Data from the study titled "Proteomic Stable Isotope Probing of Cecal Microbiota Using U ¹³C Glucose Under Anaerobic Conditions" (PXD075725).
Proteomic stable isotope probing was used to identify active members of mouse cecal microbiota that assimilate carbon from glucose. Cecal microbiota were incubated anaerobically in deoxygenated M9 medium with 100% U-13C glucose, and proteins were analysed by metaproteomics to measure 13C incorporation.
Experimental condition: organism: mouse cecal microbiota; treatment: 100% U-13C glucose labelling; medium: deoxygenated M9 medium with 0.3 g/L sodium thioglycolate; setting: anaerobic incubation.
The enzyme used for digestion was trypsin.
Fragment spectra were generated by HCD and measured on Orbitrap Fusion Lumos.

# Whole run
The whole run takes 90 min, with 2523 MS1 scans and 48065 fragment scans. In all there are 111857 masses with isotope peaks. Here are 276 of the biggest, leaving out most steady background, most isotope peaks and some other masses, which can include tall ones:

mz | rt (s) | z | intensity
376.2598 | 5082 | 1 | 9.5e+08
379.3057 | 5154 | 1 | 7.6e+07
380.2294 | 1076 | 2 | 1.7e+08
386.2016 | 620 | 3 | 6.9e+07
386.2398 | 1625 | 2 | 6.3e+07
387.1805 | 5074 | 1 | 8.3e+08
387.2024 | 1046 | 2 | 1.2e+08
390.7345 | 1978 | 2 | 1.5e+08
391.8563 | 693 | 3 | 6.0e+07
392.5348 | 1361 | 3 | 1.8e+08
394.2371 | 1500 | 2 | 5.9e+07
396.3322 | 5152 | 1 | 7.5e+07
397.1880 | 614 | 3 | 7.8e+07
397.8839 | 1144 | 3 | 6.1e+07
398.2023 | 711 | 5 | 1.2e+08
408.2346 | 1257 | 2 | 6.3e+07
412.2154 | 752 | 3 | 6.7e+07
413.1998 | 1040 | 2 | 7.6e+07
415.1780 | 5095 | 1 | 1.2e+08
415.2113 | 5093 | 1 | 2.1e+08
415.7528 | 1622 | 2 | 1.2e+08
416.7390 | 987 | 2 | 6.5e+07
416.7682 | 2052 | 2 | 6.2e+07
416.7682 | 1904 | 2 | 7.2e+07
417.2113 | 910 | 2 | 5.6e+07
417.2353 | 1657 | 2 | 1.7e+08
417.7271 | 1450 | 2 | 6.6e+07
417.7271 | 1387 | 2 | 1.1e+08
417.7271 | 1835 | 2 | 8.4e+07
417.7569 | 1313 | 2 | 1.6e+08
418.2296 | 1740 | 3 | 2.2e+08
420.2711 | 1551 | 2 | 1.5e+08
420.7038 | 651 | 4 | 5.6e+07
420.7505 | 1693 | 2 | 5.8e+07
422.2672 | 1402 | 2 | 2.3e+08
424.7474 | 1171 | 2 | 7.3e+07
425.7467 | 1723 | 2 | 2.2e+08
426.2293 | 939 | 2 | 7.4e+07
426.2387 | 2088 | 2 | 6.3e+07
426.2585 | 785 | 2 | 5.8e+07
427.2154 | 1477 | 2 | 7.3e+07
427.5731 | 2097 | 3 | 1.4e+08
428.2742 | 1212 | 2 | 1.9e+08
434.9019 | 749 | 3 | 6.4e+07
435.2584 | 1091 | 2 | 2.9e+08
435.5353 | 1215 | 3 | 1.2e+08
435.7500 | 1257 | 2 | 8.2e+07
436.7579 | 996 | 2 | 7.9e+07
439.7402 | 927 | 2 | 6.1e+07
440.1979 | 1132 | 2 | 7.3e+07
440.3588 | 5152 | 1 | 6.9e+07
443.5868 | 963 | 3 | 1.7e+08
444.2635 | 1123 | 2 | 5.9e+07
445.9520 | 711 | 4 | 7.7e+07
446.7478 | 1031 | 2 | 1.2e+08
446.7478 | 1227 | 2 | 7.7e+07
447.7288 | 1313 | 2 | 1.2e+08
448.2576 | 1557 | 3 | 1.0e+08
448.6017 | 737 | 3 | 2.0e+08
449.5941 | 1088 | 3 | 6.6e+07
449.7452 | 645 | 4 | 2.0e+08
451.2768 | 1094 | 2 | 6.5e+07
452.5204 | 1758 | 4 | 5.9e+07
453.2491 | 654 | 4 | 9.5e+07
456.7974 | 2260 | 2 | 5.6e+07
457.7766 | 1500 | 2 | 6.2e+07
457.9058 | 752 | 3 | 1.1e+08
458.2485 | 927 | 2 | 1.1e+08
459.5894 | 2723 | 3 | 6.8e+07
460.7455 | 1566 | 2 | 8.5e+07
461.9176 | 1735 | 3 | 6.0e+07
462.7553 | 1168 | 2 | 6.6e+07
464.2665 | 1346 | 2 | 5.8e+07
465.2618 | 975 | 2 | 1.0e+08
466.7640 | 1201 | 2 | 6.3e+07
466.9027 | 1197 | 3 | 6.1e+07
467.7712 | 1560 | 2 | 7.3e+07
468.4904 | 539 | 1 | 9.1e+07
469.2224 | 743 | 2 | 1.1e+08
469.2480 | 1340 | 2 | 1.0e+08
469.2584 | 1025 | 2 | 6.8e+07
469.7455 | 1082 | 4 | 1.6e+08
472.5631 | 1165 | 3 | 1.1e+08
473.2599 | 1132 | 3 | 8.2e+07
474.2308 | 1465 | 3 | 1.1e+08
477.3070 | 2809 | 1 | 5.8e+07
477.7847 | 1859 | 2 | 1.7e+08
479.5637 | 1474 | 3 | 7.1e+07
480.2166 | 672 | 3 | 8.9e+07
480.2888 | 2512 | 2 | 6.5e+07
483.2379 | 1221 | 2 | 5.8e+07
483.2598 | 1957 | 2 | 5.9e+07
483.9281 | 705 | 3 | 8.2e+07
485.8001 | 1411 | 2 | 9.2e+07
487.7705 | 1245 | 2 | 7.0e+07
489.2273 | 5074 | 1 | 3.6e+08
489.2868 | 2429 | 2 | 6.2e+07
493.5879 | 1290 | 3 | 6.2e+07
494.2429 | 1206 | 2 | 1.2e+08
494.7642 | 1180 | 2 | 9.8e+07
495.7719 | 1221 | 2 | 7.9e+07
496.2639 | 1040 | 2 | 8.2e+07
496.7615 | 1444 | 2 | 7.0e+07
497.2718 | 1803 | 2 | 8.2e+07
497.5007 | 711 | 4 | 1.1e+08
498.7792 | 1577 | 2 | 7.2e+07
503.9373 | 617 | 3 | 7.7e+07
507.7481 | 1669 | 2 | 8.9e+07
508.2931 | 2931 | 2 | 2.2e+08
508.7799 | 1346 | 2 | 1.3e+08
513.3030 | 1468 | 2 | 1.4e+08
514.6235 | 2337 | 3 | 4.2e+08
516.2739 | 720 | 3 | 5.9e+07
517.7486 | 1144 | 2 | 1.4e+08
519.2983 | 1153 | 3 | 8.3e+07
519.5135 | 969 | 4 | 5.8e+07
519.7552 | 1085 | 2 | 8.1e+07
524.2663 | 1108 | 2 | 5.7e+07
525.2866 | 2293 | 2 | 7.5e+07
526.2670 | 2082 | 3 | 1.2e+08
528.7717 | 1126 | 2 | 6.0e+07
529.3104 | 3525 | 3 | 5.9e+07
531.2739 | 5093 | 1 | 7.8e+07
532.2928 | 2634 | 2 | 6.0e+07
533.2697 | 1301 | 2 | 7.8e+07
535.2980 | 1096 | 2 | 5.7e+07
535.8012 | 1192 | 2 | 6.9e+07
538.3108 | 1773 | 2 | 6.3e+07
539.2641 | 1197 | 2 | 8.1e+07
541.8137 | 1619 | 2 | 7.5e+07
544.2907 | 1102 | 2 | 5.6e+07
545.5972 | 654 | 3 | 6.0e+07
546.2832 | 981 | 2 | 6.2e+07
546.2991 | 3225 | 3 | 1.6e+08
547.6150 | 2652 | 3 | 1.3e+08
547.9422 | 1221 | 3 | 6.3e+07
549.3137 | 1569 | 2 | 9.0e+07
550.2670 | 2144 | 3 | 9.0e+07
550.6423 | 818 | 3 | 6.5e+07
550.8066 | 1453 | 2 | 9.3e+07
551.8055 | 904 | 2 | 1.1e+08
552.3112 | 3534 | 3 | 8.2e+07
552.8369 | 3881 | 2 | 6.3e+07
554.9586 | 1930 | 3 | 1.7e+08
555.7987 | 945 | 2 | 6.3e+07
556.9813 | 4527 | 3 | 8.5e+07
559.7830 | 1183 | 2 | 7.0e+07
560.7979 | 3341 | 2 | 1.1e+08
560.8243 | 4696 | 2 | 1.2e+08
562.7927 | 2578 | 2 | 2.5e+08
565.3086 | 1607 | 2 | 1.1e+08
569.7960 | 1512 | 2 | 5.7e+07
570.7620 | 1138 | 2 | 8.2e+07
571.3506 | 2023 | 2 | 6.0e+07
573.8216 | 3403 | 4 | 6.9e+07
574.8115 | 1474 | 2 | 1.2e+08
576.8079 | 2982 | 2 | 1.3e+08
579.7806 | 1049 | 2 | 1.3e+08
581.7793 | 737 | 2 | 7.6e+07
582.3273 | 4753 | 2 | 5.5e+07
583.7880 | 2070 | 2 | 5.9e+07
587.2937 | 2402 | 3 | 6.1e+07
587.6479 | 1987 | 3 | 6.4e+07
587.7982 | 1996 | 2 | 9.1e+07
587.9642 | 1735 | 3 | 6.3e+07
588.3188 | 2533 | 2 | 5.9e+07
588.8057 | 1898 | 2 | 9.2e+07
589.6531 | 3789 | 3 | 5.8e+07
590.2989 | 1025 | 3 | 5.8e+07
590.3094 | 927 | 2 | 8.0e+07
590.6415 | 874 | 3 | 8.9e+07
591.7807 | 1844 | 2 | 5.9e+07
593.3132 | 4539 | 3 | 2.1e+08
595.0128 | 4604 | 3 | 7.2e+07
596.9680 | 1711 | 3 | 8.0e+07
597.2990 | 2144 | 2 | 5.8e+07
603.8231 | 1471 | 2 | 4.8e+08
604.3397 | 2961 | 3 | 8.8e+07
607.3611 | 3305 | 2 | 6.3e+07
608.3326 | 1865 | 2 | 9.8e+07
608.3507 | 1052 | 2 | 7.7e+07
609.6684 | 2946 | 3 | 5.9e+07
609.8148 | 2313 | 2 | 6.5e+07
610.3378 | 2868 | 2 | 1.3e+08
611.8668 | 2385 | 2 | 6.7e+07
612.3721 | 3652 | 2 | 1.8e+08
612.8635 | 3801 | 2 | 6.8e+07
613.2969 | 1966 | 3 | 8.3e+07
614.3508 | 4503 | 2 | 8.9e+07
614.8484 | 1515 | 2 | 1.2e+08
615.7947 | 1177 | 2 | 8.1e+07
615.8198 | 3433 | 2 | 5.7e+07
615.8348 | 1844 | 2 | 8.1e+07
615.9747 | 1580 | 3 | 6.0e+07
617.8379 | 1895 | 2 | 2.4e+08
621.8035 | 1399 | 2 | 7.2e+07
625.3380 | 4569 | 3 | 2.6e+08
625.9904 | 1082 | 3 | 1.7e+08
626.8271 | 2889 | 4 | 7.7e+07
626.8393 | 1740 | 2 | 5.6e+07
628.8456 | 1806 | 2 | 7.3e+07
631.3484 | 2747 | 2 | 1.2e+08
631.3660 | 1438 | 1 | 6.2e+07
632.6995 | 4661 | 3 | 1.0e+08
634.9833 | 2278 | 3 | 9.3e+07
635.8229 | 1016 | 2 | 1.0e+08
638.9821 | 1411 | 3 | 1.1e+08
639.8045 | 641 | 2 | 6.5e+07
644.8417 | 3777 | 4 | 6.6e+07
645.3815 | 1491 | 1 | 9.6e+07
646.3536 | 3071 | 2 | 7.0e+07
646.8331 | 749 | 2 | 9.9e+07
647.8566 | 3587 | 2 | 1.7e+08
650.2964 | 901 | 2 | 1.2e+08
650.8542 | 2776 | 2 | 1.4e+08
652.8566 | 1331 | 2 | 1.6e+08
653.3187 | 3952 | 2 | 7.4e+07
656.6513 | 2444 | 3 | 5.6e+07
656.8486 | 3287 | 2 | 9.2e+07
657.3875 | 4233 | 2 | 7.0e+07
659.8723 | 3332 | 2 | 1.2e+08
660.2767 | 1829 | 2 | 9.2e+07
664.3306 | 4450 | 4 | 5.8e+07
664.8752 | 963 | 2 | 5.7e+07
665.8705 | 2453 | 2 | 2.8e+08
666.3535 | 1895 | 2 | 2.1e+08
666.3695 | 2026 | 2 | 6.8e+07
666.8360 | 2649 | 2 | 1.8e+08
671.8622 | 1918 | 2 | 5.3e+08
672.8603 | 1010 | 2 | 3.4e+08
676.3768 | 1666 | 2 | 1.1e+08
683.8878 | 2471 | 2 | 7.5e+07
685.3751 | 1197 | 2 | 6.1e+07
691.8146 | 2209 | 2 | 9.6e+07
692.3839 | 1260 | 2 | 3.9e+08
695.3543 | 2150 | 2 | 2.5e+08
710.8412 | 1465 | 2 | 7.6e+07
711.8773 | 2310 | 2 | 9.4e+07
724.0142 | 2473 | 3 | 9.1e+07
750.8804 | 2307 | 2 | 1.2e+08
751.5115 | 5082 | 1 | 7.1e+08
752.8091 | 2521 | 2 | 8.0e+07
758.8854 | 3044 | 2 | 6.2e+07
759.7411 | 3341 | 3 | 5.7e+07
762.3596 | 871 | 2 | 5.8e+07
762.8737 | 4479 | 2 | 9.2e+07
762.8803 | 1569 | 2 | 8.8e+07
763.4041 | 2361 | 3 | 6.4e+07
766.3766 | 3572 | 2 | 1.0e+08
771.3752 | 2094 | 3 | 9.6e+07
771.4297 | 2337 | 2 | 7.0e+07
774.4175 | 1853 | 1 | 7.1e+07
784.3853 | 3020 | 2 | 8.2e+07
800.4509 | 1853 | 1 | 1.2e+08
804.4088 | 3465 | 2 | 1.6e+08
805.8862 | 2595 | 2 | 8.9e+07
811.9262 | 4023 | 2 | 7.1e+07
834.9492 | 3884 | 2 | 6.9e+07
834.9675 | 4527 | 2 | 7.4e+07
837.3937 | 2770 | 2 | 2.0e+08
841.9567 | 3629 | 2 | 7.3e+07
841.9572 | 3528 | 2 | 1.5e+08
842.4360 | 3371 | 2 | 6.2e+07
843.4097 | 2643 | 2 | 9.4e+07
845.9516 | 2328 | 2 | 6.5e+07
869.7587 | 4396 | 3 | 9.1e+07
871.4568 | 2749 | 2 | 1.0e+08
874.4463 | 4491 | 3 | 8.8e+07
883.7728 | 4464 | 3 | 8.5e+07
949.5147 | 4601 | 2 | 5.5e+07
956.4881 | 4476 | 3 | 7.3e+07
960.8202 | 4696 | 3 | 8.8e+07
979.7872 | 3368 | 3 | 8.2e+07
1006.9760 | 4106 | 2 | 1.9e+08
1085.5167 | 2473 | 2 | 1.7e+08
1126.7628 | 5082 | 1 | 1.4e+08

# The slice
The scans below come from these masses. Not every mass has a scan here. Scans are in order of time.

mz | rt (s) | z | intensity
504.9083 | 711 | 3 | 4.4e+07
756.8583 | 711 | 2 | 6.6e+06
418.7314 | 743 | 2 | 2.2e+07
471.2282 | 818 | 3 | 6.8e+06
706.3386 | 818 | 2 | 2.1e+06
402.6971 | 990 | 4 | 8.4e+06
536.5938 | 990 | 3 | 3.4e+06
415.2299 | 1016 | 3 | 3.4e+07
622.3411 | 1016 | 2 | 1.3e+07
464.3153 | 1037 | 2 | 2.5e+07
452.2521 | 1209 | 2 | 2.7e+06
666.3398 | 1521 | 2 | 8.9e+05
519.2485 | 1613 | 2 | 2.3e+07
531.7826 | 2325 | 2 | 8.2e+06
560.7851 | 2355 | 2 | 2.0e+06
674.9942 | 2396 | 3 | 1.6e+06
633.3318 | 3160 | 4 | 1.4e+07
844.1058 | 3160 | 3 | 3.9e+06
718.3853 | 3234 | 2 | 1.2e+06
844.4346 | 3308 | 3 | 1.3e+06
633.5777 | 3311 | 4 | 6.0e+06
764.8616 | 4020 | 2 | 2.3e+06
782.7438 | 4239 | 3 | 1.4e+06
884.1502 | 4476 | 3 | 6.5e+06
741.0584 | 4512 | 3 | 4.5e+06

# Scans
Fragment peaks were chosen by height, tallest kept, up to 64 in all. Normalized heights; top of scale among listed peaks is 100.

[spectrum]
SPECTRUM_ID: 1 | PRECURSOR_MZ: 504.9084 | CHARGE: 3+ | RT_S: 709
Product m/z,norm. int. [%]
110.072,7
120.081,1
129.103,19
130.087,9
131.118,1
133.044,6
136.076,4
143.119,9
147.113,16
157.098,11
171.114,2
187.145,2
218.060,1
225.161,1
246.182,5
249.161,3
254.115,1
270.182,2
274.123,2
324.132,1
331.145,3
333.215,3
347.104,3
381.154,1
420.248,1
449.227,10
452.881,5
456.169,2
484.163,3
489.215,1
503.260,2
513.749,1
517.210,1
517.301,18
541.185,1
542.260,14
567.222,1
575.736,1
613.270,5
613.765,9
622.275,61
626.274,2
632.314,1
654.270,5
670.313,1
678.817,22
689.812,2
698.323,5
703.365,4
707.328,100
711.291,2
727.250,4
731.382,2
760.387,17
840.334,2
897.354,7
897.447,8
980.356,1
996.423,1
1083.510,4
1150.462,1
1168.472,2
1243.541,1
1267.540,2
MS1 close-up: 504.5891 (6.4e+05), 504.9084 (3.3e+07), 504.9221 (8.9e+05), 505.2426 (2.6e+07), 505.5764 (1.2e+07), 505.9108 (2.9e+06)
Putative peptide: VGIC[+57.0215]GEHGGEPSSVK (0.99)
Interpreted peaks:
147.113  y1+
246.182  y2+
333.215  y3+
420.248  y4+
517.301  y5+
703.365  y7+
760.387  y8+
897.447  y9+
449.227  y9++
513.749  y10++
1083.510  y11+
542.260  y11++
1243.541  y12+
622.275  y12++
678.817  y13++
452.881  y13+++
707.328  y14++
157.098  b2+
270.182  b3+
996.423  b10+
1267.540  b13+
130.087  y1-NH3+
613.270  y12-H2O++
613.765  y12-NH3++
698.323  y14-H2O++
129.103  a2+
143.119  int. GI-CO
171.114  int. GI
218.060  int. C[+57.0215]G
274.123  int. IC[+57.0215]
324.132  int. GEH
331.145  int. GIC[+57.0215]
347.104  int. C[+57.0215]GE
381.154  int. GEHG
484.163  int. C[+57.0215]GEH
110.072  immonium H
133.044  immonium C(cam)

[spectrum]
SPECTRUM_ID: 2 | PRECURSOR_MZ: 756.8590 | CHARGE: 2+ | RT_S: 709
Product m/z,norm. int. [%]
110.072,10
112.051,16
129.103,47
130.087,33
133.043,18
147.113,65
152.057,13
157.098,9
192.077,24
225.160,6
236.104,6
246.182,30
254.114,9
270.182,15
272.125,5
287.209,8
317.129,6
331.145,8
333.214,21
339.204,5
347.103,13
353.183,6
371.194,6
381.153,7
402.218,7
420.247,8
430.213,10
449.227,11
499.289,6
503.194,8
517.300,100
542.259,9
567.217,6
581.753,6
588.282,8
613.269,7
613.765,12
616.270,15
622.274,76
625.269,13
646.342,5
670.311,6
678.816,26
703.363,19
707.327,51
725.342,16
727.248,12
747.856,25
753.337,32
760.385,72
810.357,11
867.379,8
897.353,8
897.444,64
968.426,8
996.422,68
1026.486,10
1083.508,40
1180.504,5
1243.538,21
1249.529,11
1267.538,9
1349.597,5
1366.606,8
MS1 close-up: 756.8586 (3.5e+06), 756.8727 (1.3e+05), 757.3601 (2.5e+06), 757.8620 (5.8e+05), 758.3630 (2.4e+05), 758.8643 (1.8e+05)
Same neutral mass as scan 1, in a different charge state and at about the same time. The peaks in common include that scan's y9+, y9++, y11+, y11++, y12+, y12++, y13++ and y14++.
Putative peptide: VGIC[+57.0215]GEHGGEPSSVK (0.99)
Interpreted peaks:
147.113  y1+
246.182  y2+
333.214  y3+
420.247  y4+
517.300  y5+
646.342  y6+
703.363  y7+
760.385  y8+
897.444  y9+
449.227  y9++
1026.486  y10+
1083.508  y11+
542.259  y11++
1243.538  y12+
622.274  y12++
678.816  y13++
707.327  y14++
157.098  b2+
270.182  b3+
430.213  b4+
753.337  b7+
810.357  b8+
867.379  b9+
996.422  b10+
1180.504  b12+
1267.538  b13+
1366.606  b14+
130.087  y1-NH3+
499.289  y5-H2O+
613.269  y12-H2O++
613.765  y12-NH3++
581.753  b12-H2O++
1249.529  b13-H2O+
625.269  b13-H2O++
129.103  a2+
402.218  a4+
725.342  a7+
968.426  a10+
747.856  parent-H2O++
254.114  int. PSS-H2O
272.125  int. PSS
331.145  int. GIC[+57.0215]
347.103  int. C[+57.0215]GE
371.194  int. PSSV
381.153  int. GEHG
110.072  immonium H
133.043  immonium C(cam)

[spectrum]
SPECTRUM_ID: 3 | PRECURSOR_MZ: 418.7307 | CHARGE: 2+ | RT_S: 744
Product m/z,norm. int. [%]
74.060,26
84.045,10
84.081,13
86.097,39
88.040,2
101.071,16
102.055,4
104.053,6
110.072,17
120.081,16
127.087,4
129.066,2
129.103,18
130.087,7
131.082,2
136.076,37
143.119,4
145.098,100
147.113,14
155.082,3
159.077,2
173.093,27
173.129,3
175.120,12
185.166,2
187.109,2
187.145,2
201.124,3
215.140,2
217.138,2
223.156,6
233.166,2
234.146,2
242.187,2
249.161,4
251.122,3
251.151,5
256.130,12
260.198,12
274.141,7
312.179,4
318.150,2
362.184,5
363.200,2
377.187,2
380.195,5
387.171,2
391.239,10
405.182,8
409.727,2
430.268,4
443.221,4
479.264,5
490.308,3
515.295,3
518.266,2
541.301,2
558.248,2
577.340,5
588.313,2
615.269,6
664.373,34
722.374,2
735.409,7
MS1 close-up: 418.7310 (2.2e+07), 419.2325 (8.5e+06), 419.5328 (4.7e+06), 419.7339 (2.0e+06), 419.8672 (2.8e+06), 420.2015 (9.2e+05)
Putative peptide: TASSVMLK (0.99)
Interpreted peaks:
147.113  y1+
260.198  y2+
391.239  y3+
490.308  y4+
577.340  y5+
664.373  y6+
735.409  y7+
173.093  b2+
129.103  y1-H2O+
130.087  y1-NH3+
242.187  y2-H2O+
155.082  b2-H2O+
74.060  a1+
145.098  a2+
409.727  parent-H2O++
131.082  int. AS-CO
159.077  int. AS
187.109  int. SV
256.130  int. SSV-H2O
274.141  int. SSV
318.150  int. SVM
405.182  int. SSVM
84.081  immonium K-NH3
86.097  immonium L/I
104.053  immonium M

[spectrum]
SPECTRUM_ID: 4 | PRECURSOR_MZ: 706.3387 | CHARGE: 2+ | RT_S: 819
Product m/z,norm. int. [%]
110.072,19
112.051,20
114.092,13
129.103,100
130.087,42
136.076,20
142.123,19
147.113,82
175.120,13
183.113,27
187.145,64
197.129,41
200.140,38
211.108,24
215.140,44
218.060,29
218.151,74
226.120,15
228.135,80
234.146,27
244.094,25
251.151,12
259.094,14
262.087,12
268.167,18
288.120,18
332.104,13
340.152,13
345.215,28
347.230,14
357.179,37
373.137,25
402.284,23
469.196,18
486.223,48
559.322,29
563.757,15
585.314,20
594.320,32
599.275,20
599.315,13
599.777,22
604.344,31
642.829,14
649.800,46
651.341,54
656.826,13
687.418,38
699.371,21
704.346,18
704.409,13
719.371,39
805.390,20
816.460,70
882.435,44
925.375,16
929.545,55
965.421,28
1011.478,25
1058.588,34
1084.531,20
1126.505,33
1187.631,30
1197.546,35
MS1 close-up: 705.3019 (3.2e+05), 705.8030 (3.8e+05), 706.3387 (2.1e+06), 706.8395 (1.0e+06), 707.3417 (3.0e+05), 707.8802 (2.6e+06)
Putative peptide: ITADEYDSDRVK (0.99)
Interpreted peaks:
147.113  y1+
402.284  y3+
604.344  y5+
719.371  y6+
882.435  y7+
1011.478  y8+
1126.505  y9+
563.757  y9++
1197.546  y10+
599.275  y10++
649.800  y11++
215.140  b2+
129.103  y1-H2O+
130.087  y1-NH3+
197.129  b2-H2O+
268.167  b3-H2O+
187.145  a2+
288.120  int. TAD
136.076  immonium Y
599.777  y10++ M+1

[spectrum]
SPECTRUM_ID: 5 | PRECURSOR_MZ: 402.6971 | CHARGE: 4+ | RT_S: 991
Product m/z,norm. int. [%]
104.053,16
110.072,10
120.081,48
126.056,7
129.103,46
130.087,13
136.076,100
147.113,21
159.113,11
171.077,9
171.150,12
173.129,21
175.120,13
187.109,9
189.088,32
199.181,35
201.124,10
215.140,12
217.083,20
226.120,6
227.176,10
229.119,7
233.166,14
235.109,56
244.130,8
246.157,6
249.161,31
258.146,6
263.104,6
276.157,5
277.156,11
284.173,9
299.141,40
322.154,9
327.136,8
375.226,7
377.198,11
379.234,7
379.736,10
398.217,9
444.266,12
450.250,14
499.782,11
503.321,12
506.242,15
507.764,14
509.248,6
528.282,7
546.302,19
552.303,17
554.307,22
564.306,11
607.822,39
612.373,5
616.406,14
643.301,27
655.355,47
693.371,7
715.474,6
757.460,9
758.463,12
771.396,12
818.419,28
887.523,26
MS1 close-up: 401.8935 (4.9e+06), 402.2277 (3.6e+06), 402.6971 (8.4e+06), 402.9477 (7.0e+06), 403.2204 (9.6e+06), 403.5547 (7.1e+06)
Putative peptide: MDFSLDKKHEMAR (0.99)
Interpreted peaks:
175.120  y1+
246.157  y2+
377.198  y3+
506.242  y4+
643.301  y5+
322.154  y5++
771.396  y6+
450.250  y7++
507.764  y8++
564.306  y9++
607.822  y10++
104.053  immonium M
110.072  immonium H
120.081  immonium F
Looks chimeric with: ILYYTGVNHK (3+, m/z 403.22): y1+ 147.113, b2+ 227.176, y2+ 284.173, y3+ 398.217, y5+ 554.307, y6+ 655.355, y7+ 818.419

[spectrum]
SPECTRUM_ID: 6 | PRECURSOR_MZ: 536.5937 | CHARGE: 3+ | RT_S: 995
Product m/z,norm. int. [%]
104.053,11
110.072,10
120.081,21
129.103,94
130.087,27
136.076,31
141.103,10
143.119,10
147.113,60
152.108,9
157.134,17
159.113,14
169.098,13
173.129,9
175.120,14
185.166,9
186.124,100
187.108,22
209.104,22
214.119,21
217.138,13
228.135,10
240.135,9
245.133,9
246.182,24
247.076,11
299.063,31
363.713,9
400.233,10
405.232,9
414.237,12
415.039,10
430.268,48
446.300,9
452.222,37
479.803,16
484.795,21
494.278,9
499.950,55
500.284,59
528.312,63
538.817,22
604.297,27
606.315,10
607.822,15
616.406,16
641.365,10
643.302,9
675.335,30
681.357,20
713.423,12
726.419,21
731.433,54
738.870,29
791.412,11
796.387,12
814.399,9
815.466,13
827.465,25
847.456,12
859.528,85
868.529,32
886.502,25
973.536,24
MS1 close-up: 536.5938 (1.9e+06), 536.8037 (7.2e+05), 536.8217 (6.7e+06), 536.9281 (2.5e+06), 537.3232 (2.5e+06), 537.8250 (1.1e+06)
The same neutral mass as scan 5, in a different charge state and at about the same time. Recurring here: that scan's y1+, y5+ and y10++.
Putative peptide: MDFSLDKKHEMAR (0.90)
Interpreted peaks:
175.120  y1+
643.302  y5+
607.822  y10++
681.357  y11++
738.870  y12++
247.076  b2+
104.053  immonium M
110.072  immonium H
120.081  immonium F

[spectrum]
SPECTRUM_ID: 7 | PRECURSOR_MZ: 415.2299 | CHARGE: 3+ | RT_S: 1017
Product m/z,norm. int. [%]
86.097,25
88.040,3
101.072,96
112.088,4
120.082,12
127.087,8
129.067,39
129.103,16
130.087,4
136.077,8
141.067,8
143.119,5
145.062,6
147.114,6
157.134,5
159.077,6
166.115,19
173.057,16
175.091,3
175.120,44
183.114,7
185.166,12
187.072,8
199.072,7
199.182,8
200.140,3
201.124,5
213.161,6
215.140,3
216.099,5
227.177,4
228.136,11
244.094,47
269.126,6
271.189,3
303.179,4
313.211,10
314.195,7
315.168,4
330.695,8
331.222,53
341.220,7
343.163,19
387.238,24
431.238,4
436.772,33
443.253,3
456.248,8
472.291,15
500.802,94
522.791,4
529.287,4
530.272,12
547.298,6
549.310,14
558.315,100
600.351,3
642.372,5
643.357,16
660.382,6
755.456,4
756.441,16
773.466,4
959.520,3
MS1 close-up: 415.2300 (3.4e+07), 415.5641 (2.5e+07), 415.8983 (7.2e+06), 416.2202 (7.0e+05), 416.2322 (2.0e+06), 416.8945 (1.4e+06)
Putative peptide: GADGAVLLTDRR (0.99)
Interpreted peaks:
175.120  y1+
331.222  y2+
166.115  y2++
547.298  y4+
660.382  y5+
330.695  y5++
773.466  y6+
387.238  y6++
436.772  y7++
472.291  y8++
500.802  y9++
558.315  y10++
129.067  b2+
244.094  b3+
313.211  y2-H2O+
314.195  y2-NH3+
529.287  y4-H2O+
530.272  y4-NH3+
642.372  y5-H2O+
643.357  y5-NH3+
755.456  y6-H2O+
756.441  y6-NH3+
549.310  y10-H2O++
101.072  a2+
216.099  a3+
145.062  int. DG-CO
159.077  int. AD-CO
173.057  int. DG
185.166  int. VL-CO
187.072  int. AD
199.182  int. LL-CO
213.161  int. VL
215.140  int. LT
227.177  int. LL
228.136  int. GAV
341.220  int. GAVL
343.163  int. DGAV
443.253  int. LLTD
86.097  immonium L/I
88.040  immonium D
112.088  immonium R-NH3

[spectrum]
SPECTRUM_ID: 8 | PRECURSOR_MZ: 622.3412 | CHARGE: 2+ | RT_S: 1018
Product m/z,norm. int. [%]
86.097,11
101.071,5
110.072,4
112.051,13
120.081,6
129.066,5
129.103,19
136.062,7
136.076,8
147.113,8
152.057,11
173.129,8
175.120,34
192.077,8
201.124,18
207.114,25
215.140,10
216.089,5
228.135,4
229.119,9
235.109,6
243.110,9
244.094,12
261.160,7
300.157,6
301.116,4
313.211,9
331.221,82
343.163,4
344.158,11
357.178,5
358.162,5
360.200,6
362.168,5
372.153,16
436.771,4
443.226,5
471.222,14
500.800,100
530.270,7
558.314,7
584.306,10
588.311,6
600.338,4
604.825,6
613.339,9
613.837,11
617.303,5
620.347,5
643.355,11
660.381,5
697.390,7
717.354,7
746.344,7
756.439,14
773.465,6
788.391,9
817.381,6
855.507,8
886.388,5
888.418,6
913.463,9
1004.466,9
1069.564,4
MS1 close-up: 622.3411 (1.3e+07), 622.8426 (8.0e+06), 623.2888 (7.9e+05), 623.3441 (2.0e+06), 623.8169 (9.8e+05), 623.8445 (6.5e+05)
Same neutral mass as scan 7, at another charge and at about the same time. Recurring here: that scan's b3+, y1+, y2+, y5+, y6+, y7++, y9++ and y10++.
Putative peptide: GADGAVLLTDRR (0.99)
Interpreted peaks:
175.120  y1+
331.221  y2+
660.381  y5+
773.465  y6+
436.771  y7++
500.800  y9++
558.314  y10++
129.066  b2+
244.094  b3+
301.116  b4+
372.153  b5+
471.222  b6+
584.306  b7+
697.390  b8+
913.463  b10+
1069.564  b11+
313.211  y2-H2O+
530.270  y4-NH3+
643.355  y5-NH3+
756.439  y6-NH3+
855.507  y7-NH3+
101.071  a2+
344.158  a5+
443.226  a6+
613.339  parent-H2O++
215.140  int. LT
228.135  int. GAV
343.163  int. DGAV
86.097  immonium L/I
613.837  parent-H2O++ M+1

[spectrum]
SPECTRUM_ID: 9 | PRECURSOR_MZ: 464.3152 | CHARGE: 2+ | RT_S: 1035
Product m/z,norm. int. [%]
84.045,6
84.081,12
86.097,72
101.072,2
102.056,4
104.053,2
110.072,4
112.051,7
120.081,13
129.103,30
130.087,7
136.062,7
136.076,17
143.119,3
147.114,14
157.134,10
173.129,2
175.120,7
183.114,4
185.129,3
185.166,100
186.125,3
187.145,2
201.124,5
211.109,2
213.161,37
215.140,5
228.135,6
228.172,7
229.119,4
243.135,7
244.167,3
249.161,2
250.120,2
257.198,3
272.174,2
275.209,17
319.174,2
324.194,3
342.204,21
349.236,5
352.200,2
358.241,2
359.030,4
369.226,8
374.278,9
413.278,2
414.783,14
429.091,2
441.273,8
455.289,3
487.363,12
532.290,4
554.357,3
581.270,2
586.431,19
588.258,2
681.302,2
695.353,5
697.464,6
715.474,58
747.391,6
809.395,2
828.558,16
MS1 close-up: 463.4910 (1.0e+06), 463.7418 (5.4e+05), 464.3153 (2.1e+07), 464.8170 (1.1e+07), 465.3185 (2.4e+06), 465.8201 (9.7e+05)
Putative peptide: VLEVLVKK (0.99)
Interpreted peaks:
147.114  y1+
275.209  y2+
374.278  y3+
487.363  y4+
586.431  y5+
715.474  y6+
358.241  y6++
828.558  y7+
414.783  y7++
213.161  b2+
342.204  b3+
441.273  b4+
554.357  b5+
129.103  y1-H2O+
130.087  y1-NH3+
257.198  y2-H2O+
697.464  y6-H2O+
349.236  y6-H2O++
324.194  b3-H2O+
185.166  a2+
413.278  a4+
201.124  int. EV-CO
211.109  int. EV-H2O
215.140  int. LE-CO
228.172  int. VK
229.119  int. EV
243.135  int. LE
455.289  int. LEVL
84.045  immonium E-H2O
84.081  immonium K-NH3
86.097  immonium L/I
102.056  immonium E

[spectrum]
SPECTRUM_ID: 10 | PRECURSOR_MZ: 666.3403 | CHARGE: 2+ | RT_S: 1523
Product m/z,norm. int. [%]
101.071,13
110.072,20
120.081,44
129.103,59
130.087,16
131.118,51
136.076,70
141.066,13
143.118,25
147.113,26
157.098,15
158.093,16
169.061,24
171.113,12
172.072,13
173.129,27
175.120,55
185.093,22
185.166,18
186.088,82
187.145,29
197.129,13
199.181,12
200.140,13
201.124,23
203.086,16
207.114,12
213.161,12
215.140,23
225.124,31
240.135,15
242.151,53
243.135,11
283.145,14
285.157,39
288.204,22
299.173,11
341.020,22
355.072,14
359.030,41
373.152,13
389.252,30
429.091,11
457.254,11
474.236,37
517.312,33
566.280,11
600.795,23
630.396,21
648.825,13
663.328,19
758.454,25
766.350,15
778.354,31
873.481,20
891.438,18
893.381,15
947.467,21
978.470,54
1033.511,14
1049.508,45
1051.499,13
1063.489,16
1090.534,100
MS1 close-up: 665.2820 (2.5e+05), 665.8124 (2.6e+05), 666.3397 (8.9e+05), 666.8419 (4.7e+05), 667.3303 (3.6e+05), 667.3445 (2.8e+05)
Putative peptide: LQGC[+57.0215]DQLQTLR (0.99)
Interpreted peaks:
175.120  y1+
288.204  y2+
389.252  y3+
517.312  y4+
630.396  y5+
758.454  y6+
873.481  y7+
1033.511  y8+
1090.534  y9+
242.151  b2+
299.173  b3+
158.093  y1-NH3+
600.795  y10-H2O++
225.124  b2-NH3+
101.071  immonium Q

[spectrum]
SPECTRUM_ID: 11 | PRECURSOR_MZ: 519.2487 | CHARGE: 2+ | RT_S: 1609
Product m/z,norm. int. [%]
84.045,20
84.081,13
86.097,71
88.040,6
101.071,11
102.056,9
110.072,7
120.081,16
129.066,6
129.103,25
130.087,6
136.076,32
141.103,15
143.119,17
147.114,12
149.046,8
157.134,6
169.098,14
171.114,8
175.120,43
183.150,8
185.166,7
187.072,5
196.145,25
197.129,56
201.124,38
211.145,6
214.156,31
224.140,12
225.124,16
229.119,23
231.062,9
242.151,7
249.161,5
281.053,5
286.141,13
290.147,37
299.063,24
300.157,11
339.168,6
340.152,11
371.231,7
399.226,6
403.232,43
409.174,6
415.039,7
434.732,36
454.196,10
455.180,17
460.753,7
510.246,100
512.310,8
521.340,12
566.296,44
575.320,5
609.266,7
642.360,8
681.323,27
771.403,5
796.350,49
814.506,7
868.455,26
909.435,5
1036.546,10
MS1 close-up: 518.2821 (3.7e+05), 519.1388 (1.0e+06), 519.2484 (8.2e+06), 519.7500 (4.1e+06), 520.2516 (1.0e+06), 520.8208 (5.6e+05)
Putative peptide: QLDDYIDR (0.99)
Interpreted peaks:
175.120  y1+
290.147  y2+
403.232  y3+
566.296  y4+
681.323  y5+
796.350  y6+
909.435  y7+
242.151  b2+
224.140  b2-H2O+
225.124  b2-NH3+
339.168  b3-H2O+
340.152  b3-NH3+
454.196  b4-H2O+
455.180  b4-NH3+
101.071  a1+
214.156  a2+
510.246  parent-H2O++
201.124  int. LD-CO
229.119  int. LD
231.062  int. DD
84.045  immonium Q-NH3
86.097  immonium L/I
88.040  immonium D
136.076  immonium Y

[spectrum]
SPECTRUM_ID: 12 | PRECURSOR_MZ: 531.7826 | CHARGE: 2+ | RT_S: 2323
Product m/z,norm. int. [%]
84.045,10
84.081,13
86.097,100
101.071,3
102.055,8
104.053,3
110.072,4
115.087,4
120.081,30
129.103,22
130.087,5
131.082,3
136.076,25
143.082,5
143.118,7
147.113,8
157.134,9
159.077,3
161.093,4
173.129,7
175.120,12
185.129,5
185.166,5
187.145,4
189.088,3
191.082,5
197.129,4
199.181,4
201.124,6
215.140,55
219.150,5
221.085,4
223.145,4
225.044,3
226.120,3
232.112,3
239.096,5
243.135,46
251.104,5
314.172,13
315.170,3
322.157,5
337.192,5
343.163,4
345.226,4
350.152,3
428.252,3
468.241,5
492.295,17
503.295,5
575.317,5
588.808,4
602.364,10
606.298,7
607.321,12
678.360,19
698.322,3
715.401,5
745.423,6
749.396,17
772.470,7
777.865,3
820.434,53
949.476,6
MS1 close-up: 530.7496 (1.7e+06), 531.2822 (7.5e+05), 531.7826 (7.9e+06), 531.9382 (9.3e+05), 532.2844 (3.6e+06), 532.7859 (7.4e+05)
Putative peptide: LEAAADFGLR (0.99)
Interpreted peaks:
175.120  y1+
345.226  y3+
492.295  y4+
607.321  y5+
678.360  y6+
749.396  y7+
820.434  y8+
949.476  y9+
243.135  b2+
314.172  b3+
215.140  a2+
115.087  int. AA-CO
143.082  int. AA
343.163  int. EAAA
84.045  immonium E-H2O
86.097  immonium L/I
102.055  immonium E
120.081  immonium F

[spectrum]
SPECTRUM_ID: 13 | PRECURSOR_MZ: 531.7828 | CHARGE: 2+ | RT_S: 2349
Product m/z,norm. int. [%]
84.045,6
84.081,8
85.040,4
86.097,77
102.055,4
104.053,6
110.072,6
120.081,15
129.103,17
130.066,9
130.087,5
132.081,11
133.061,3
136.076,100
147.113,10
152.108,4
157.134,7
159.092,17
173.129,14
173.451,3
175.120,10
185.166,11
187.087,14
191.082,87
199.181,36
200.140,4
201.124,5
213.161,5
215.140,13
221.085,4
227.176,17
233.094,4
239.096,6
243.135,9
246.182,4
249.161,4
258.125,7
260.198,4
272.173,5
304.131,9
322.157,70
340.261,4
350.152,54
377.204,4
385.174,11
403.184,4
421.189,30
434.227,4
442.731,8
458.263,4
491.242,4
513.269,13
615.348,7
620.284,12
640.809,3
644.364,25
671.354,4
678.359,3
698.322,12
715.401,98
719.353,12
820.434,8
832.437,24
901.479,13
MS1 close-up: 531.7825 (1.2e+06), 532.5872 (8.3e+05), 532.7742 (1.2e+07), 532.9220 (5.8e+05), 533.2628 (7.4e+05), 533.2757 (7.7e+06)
The same precursor as scan 12 and at about the same time. Shared peaks include scan 12's b2+, y1+, y6+ and y8+.
Putative peptide: LEAAADFGLR (0.85); none of these (0.15)
Interpreted peaks:
175.120  y1+
678.359  y6+
820.434  y8+
243.135  b2+
215.140  a2+
84.045  immonium E-H2O
86.097  immonium L/I
102.055  immonium E
120.081  immonium F
Looks chimeric with: YWAIPGTEK (2+, m/z 532.77): y1+ 147.113, b2+ 350.152, y3+ 377.204, b3+ 421.189, y4+ 434.227, y6+ 644.364, y7+ 715.401, y8+ 901.479

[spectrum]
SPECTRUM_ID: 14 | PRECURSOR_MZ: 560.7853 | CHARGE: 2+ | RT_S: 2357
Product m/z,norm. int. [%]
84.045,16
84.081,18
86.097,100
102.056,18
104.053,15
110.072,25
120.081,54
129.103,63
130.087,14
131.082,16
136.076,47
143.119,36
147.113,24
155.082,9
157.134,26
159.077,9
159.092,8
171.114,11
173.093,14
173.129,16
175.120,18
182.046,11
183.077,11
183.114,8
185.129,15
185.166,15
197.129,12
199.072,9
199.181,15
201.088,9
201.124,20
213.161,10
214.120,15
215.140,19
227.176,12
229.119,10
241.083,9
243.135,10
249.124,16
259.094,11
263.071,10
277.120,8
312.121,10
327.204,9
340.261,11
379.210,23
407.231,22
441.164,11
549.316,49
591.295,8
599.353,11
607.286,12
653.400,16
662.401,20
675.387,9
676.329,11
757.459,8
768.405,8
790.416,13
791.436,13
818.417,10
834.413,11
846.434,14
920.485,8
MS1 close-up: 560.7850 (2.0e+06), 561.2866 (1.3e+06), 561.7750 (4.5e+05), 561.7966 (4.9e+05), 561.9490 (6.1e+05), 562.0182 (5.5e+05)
Putative peptide: EAEELGIGFR (0.99)
Interpreted peaks:
175.120  y1+
379.210  y3+
549.316  y5+
662.401  y6+
791.436  y7+
920.485  y8+
201.088  b2+
183.077  b2-H2O+
312.121  b3-H2O+
441.164  b4-H2O+
102.056  a1+
173.093  a2+
84.045  immonium E-H2O
86.097  immonium L/I
120.081  immonium F

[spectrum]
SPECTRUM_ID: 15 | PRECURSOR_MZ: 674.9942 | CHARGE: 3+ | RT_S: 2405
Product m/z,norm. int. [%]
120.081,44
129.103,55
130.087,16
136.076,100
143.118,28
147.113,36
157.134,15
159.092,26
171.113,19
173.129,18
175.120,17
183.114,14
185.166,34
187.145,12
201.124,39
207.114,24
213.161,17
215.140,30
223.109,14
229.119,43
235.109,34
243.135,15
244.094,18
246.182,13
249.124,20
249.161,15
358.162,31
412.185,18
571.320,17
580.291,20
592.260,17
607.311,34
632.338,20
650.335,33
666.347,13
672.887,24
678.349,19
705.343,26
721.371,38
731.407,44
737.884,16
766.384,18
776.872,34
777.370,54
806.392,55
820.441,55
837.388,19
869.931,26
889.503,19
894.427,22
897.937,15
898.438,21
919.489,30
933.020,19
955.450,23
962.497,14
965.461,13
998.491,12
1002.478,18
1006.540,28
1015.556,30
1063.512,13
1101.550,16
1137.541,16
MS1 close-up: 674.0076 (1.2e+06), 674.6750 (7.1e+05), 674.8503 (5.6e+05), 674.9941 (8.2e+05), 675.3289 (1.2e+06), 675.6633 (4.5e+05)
Putative peptide: LDEIC[+57.0215]GKIEASEAPESFK (0.99)
Interpreted peaks:
147.113  y1+
607.311  y5+
678.349  y6+
894.427  y8+
965.461  y9+
776.872  y14++
897.937  y16++
955.450  y17++
229.119  b2+
358.162  b3+
129.103  y1-H2O+
130.087  y1-NH3+
201.124  a2+
120.081  immonium F
777.370  y14++ M+1
898.438  y16++ M+1

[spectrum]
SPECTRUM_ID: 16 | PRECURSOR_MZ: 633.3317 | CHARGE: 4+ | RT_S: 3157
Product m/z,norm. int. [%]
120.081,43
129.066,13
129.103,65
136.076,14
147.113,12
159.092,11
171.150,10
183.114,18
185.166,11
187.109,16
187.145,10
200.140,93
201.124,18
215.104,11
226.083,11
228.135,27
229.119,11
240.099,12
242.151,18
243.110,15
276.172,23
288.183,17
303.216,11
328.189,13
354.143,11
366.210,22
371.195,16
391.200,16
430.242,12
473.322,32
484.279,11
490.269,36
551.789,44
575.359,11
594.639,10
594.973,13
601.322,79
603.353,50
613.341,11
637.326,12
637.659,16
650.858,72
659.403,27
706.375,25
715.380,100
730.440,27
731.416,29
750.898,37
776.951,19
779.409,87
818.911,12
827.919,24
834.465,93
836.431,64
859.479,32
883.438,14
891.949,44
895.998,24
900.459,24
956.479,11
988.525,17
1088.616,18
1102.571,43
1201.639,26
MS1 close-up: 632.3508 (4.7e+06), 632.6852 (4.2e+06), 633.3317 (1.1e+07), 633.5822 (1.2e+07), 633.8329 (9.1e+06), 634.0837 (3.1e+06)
Putative peptide: FKDVLQQNGAEVVNEEAWGLRK (0.99)
Interpreted peaks:
147.113  y1+
303.216  y2+
473.322  y4+
659.403  y5+
730.440  y6+
988.525  y8+
1102.571  y9+
551.789  y9++
1201.639  y10+
601.322  y10++
650.858  y11++
715.380  y12++
750.898  y13++
779.409  y14++
900.459  y16++
276.172  b2+
391.200  b3+
490.269  b4+
603.353  b5+
731.416  b6+
366.210  b6++
859.479  b7+
430.242  b7++
836.431  b15++
129.103  y1-H2O+
200.140  y3-NH3++
706.375  b13-NH3++
827.919  b15-NH3++
891.949  b16-H2O++
575.359  a5+
129.066  int. GA
187.109  int. DV-CO
201.124  int. EV-CO
215.104  int. DV
229.119  int. EV
242.151  int. LQ
243.110  int. QN
328.189  int. DVL
120.081  immonium F
159.092  immonium W

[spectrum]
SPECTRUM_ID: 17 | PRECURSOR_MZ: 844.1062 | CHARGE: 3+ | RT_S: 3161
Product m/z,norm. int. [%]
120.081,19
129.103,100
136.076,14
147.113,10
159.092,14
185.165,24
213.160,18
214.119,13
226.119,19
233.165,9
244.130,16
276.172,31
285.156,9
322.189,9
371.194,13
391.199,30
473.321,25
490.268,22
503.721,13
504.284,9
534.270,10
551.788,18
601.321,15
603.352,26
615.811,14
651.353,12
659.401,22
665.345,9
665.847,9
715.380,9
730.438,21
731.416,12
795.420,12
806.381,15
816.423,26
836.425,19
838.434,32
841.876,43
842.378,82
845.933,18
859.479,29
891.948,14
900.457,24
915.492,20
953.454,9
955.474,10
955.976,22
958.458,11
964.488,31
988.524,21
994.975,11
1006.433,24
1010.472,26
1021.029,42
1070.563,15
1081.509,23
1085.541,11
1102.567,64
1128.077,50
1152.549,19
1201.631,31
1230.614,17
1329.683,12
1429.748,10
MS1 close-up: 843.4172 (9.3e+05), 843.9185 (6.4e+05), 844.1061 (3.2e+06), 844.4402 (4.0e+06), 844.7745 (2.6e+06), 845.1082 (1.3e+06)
The same neutral mass as scan 16, in a different charge state and at about the same time. Shared peaks include that scan's y6+, y8+, y9+, y9++, y10+, y10++, y12++ and y16++.
Putative peptide: FKDVLQQNGAEVVNEEAWGLRK (0.99)
Interpreted peaks:
147.113  y1+
473.321  y4+
659.401  y5+
730.438  y6+
988.524  y8+
1102.567  y9+
551.788  y9++
1201.631  y10+
601.321  y10++
1429.748  y12+
715.380  y12++
900.457  y16++
964.488  y17++
1021.029  y18++
1070.563  y19++
1128.077  y20++
276.172  b2+
391.199  b3+
490.268  b4+
603.352  b5+
731.416  b6+
1230.614  b11+
615.811  b11++
1329.683  b12+
665.345  b12++
836.425  b15++
129.103  y1-H2O+
1085.541  y9-NH3+
955.474  y17-H2O++
955.976  y17-NH3++
838.434  parent-NH3+++
214.119  int. VN
244.130  int. KD
120.081  immonium F
159.092  immonium W
665.847  b12++ M+1
Looks chimeric with: VLASYAAGFTGNPDFR (2+, m/z 843.42): b2+ 213.160, y2+ 322.189, y4+ 534.270, y7+ 806.381, y8+ 953.454, y9+ 1010.472, y10+ 1081.509, y11+ 1152.549

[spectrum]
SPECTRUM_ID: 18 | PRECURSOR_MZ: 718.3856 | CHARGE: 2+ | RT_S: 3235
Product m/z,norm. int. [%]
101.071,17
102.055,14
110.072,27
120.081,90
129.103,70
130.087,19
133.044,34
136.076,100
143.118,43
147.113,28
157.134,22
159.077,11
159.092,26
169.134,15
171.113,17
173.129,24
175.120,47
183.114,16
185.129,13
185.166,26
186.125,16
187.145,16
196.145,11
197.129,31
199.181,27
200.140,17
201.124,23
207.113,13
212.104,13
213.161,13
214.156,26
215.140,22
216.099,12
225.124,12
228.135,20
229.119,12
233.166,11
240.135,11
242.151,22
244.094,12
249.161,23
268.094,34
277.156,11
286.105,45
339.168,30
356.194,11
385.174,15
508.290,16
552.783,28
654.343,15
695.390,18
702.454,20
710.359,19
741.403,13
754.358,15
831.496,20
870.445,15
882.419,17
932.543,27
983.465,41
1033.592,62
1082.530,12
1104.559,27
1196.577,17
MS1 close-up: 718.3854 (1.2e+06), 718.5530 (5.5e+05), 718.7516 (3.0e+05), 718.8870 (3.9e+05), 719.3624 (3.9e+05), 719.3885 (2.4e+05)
Putative peptide: DSTVTTESLTLLR (0.90)
Interpreted peaks:
175.120  y1+
702.454  y6+
831.496  y7+
932.543  y8+
1033.592  y9+
508.290  y9-H2O++
286.105  b3-H2O+
385.174  b4-H2O+
102.055  immonium E
Looks chimeric with: QLNVTQMDVFSR (2+, m/z 719.36): b2+ 242.151, b3+ 356.194, y6+ 754.358, y7+ 882.419, y8+ 983.465, y9+ 1082.530, y10+ 1196.577

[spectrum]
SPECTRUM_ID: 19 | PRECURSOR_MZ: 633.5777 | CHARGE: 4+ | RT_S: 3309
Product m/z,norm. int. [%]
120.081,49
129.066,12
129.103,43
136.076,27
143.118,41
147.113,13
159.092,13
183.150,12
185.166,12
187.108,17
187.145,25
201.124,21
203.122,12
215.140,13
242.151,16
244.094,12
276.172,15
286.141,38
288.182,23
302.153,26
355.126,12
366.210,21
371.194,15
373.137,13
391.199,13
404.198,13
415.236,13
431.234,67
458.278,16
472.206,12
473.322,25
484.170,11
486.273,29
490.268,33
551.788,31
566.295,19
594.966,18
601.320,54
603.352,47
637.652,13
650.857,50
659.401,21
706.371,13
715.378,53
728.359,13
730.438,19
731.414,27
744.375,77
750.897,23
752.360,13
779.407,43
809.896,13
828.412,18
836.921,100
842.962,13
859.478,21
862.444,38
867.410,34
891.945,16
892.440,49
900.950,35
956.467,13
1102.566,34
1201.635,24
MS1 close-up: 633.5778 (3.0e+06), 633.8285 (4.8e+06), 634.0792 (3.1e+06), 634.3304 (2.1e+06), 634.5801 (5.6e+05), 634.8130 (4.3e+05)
Relative to scan 16, this peptide measures about 0.98 Da heavier. Recurring here: scan 16's y4+, y5+, y6+, y10+, y10++, y11++, y13++ and y14++. Moved by the same mass, divided by the ion's charge: that scan's b15++ to 836.921, y16++ to 900.950.
Putative peptide: FKDVLQQN[+0.9840]GAEVVNEEAWGLRK (0.99)
Interpreted peaks:
147.113  y1+
473.322  y4+
659.401  y5+
730.438  y6+
1201.635  y10+
601.320  y10++
650.857  y11++
750.897  y13++
779.407  y14++
900.950  y16++
276.172  b2+
391.199  b3+
490.268  b4+
603.352  b5+
731.414  b6+
366.210  b6++
859.478  b7+
1102.566  b10+
551.788  b10++
715.378  b13++
836.921  b15++
129.103  y1-H2O+
891.945  y16-H2O++
706.371  b13-H2O++
892.440  b16-H2O++
129.066  int. GA
242.151  int. LQ
244.094  int. QN[+0.9840]
355.126  int. NEE-H2O
373.137  int. NEE
472.206  int. VNEE
120.081  immonium F
159.092  immonium W

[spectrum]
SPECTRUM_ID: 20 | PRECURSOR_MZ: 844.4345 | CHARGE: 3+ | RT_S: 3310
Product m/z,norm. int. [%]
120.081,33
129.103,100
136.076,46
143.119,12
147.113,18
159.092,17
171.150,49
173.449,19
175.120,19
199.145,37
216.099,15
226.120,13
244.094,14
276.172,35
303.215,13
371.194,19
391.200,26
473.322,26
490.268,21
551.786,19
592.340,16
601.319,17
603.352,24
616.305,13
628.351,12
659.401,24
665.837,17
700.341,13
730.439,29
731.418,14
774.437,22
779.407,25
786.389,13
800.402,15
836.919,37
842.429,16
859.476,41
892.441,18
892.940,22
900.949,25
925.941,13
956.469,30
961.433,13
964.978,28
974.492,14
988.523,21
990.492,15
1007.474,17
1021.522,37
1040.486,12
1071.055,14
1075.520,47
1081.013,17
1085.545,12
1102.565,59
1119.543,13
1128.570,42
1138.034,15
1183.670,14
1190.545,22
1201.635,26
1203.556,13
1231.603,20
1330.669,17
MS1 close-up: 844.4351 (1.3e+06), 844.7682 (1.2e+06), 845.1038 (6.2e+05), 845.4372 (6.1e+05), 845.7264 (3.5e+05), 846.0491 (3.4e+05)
The same neutral mass as scan 19, at another charge and at about the same time. Recurring here: that scan's y1+, y4+, y5+, y6+, y10+, y10++, y14++ and y16++.
Putative peptide: FKDVLQQN[+0.9840]GAEVVNEEAWGLRK (0.99)
Interpreted peaks:
147.113  y1+
303.215  y2+
473.322  y4+
659.401  y5+
730.439  y6+
988.523  y8+
1201.635  y10+
601.319  y10++
779.407  y14++
900.949  y16++
964.978  y17++
1021.522  y18++
1071.055  y19++
1128.570  y20++
276.172  b2+
391.200  b3+
490.268  b4+
603.352  b5+
731.418  b6+
859.476  b7+
974.492  b8+
1102.565  b10+
551.786  b10++
1231.603  b11+
616.305  b11++
1330.669  b12+
665.837  b12++
836.919  b15++
129.103  y1-H2O+
892.441  b16-H2O++
171.150  int. VV-CO
199.145  int. VV
216.099  int. QN[+0.9840]-CO
244.094  int. QN[+0.9840]
120.081  immonium F
159.092  immonium W
892.940  b16-H2O++ M+1

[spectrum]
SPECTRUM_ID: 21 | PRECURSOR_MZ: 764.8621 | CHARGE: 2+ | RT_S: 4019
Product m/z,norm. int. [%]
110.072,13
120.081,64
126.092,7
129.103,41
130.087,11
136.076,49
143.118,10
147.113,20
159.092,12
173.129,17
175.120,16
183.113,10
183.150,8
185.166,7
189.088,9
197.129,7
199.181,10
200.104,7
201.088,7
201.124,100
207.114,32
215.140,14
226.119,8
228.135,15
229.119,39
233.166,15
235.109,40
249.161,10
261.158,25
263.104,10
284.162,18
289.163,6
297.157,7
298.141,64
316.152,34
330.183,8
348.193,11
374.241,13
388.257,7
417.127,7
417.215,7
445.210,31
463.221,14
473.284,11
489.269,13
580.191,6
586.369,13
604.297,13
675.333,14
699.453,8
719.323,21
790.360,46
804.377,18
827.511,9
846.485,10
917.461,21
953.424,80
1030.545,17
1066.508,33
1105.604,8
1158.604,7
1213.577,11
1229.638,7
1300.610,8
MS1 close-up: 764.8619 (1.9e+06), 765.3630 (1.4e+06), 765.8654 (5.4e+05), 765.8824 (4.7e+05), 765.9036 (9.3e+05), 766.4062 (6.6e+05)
Putative peptide: DLSFLYADDDLNK (0.99)
Interpreted peaks:
147.113  y1+
261.158  y2+
374.241  y3+
489.269  y4+
604.297  y5+
719.323  y6+
790.360  y7+
953.424  y8+
1066.508  y9+
1213.577  y10+
1300.610  y11+
229.119  b2+
316.152  b3+
463.221  b4+
129.103  y1-H2O+
130.087  y1-NH3+
298.141  b3-H2O+
445.210  b4-H2O+
201.124  a2+
207.114  int. SF-CO
228.135  int. LN
235.109  int. SF
330.183  int. LSF-H2O
348.193  int. LSF
417.127  int. ADDD
120.081  immonium F
136.076  immonium Y

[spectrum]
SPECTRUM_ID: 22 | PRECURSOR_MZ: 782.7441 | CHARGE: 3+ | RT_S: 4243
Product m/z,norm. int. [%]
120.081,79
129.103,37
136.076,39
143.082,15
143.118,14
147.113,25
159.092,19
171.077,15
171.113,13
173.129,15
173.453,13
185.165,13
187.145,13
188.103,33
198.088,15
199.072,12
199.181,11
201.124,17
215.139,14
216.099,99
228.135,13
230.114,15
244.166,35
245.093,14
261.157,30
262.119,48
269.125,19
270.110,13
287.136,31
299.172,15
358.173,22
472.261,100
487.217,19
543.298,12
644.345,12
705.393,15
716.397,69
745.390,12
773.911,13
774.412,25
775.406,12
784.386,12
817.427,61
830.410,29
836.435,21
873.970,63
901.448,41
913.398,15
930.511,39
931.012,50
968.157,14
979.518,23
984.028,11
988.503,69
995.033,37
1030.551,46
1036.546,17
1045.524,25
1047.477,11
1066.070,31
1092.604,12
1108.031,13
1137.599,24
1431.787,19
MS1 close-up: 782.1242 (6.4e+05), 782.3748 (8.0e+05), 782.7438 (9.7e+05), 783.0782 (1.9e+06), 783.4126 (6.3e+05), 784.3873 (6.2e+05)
Putative peptide: NTAAELLSDPELLGKADAYINK (0.99)
Interpreted peaks:
147.113  y1+
261.157  y2+
979.518  y9+
1092.604  y10+
1431.787  y13+
716.397  y13++
773.911  y14++
817.427  y15++
873.970  y16++
930.511  y17++
995.033  y18++
1030.551  y19++
1066.070  y20++
216.099  b2+
287.136  b3+
358.173  b4+
487.217  b5+
129.103  y1-H2O+
198.088  b2-H2O+
199.072  b2-NH3+
269.125  b3-H2O+
270.110  b3-NH3+
188.103  a2+
143.082  int. AA
143.118  int. LG-CO
171.113  int. LG
173.129  int. LS-CO
201.124  int. LS
228.135  int. IN
136.076  immonium Y
931.012  y17++ M+1

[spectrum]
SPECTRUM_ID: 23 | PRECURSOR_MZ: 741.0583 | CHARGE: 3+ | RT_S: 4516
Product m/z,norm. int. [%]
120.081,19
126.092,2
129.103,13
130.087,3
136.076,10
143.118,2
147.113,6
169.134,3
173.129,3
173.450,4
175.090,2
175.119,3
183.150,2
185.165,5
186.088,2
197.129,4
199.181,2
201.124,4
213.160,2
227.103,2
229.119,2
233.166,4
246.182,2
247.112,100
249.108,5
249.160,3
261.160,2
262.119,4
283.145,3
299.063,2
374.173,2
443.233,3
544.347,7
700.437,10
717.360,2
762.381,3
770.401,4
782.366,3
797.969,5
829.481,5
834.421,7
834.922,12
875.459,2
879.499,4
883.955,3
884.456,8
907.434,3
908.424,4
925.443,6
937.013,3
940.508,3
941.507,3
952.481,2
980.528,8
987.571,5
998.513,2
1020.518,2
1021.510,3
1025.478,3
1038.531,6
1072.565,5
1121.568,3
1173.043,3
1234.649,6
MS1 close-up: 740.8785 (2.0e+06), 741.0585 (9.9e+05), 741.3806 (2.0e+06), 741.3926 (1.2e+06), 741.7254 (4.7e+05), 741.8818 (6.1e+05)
Putative peptide: FNSDYIVNILIGRPTDEVR (0.90)
Interpreted peaks:
175.119  y1+
797.969  y14++
879.499  y15++
937.013  y16++
980.528  y17++
262.119  b2+
120.081  immonium F
136.076  immonium Y

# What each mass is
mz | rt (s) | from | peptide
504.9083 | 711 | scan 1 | VGIC[+57.0215]GEHGGEPSSVK
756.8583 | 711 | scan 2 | VGIC[+57.0215]GEHGGEPSSVK
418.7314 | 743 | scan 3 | TASSVMLK
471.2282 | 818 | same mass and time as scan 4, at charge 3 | ITADEYDSDRVK
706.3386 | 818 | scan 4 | ITADEYDSDRVK
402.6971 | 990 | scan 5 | MDFSLDKKHEMAR
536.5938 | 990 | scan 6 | MDFSLDKKHEMAR
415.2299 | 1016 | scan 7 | GADGAVLLTDRR
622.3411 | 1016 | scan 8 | GADGAVLLTDRR
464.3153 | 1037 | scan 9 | VLEVLVKK
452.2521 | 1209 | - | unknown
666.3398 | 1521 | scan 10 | LQGC[+57.0215]DQLQTLR
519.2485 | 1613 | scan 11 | QLDDYIDR
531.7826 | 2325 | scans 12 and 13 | LEAAADFGLR
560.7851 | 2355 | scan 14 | EAEELGIGFR
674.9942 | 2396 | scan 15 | LDEIC[+57.0215]GKIEASEAPESFK
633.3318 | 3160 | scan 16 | FKDVLQQNGAEVVNEEAWGLRK
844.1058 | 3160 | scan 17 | FKDVLQQNGAEVVNEEAWGLRK
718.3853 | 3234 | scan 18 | DSTVTTESLTLLR
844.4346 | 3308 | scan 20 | FKDVLQQN[+0.9840]GAEVVNEEAWGLRK
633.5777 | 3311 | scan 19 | FKDVLQQN[+0.9840]GAEVVNEEAWGLRK
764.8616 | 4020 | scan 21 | DLSFLYADDDLNK
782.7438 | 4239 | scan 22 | NTAAELLSDPELLGKADAYINK
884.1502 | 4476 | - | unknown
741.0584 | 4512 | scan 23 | FNSDYIVNILIGRPTDEVR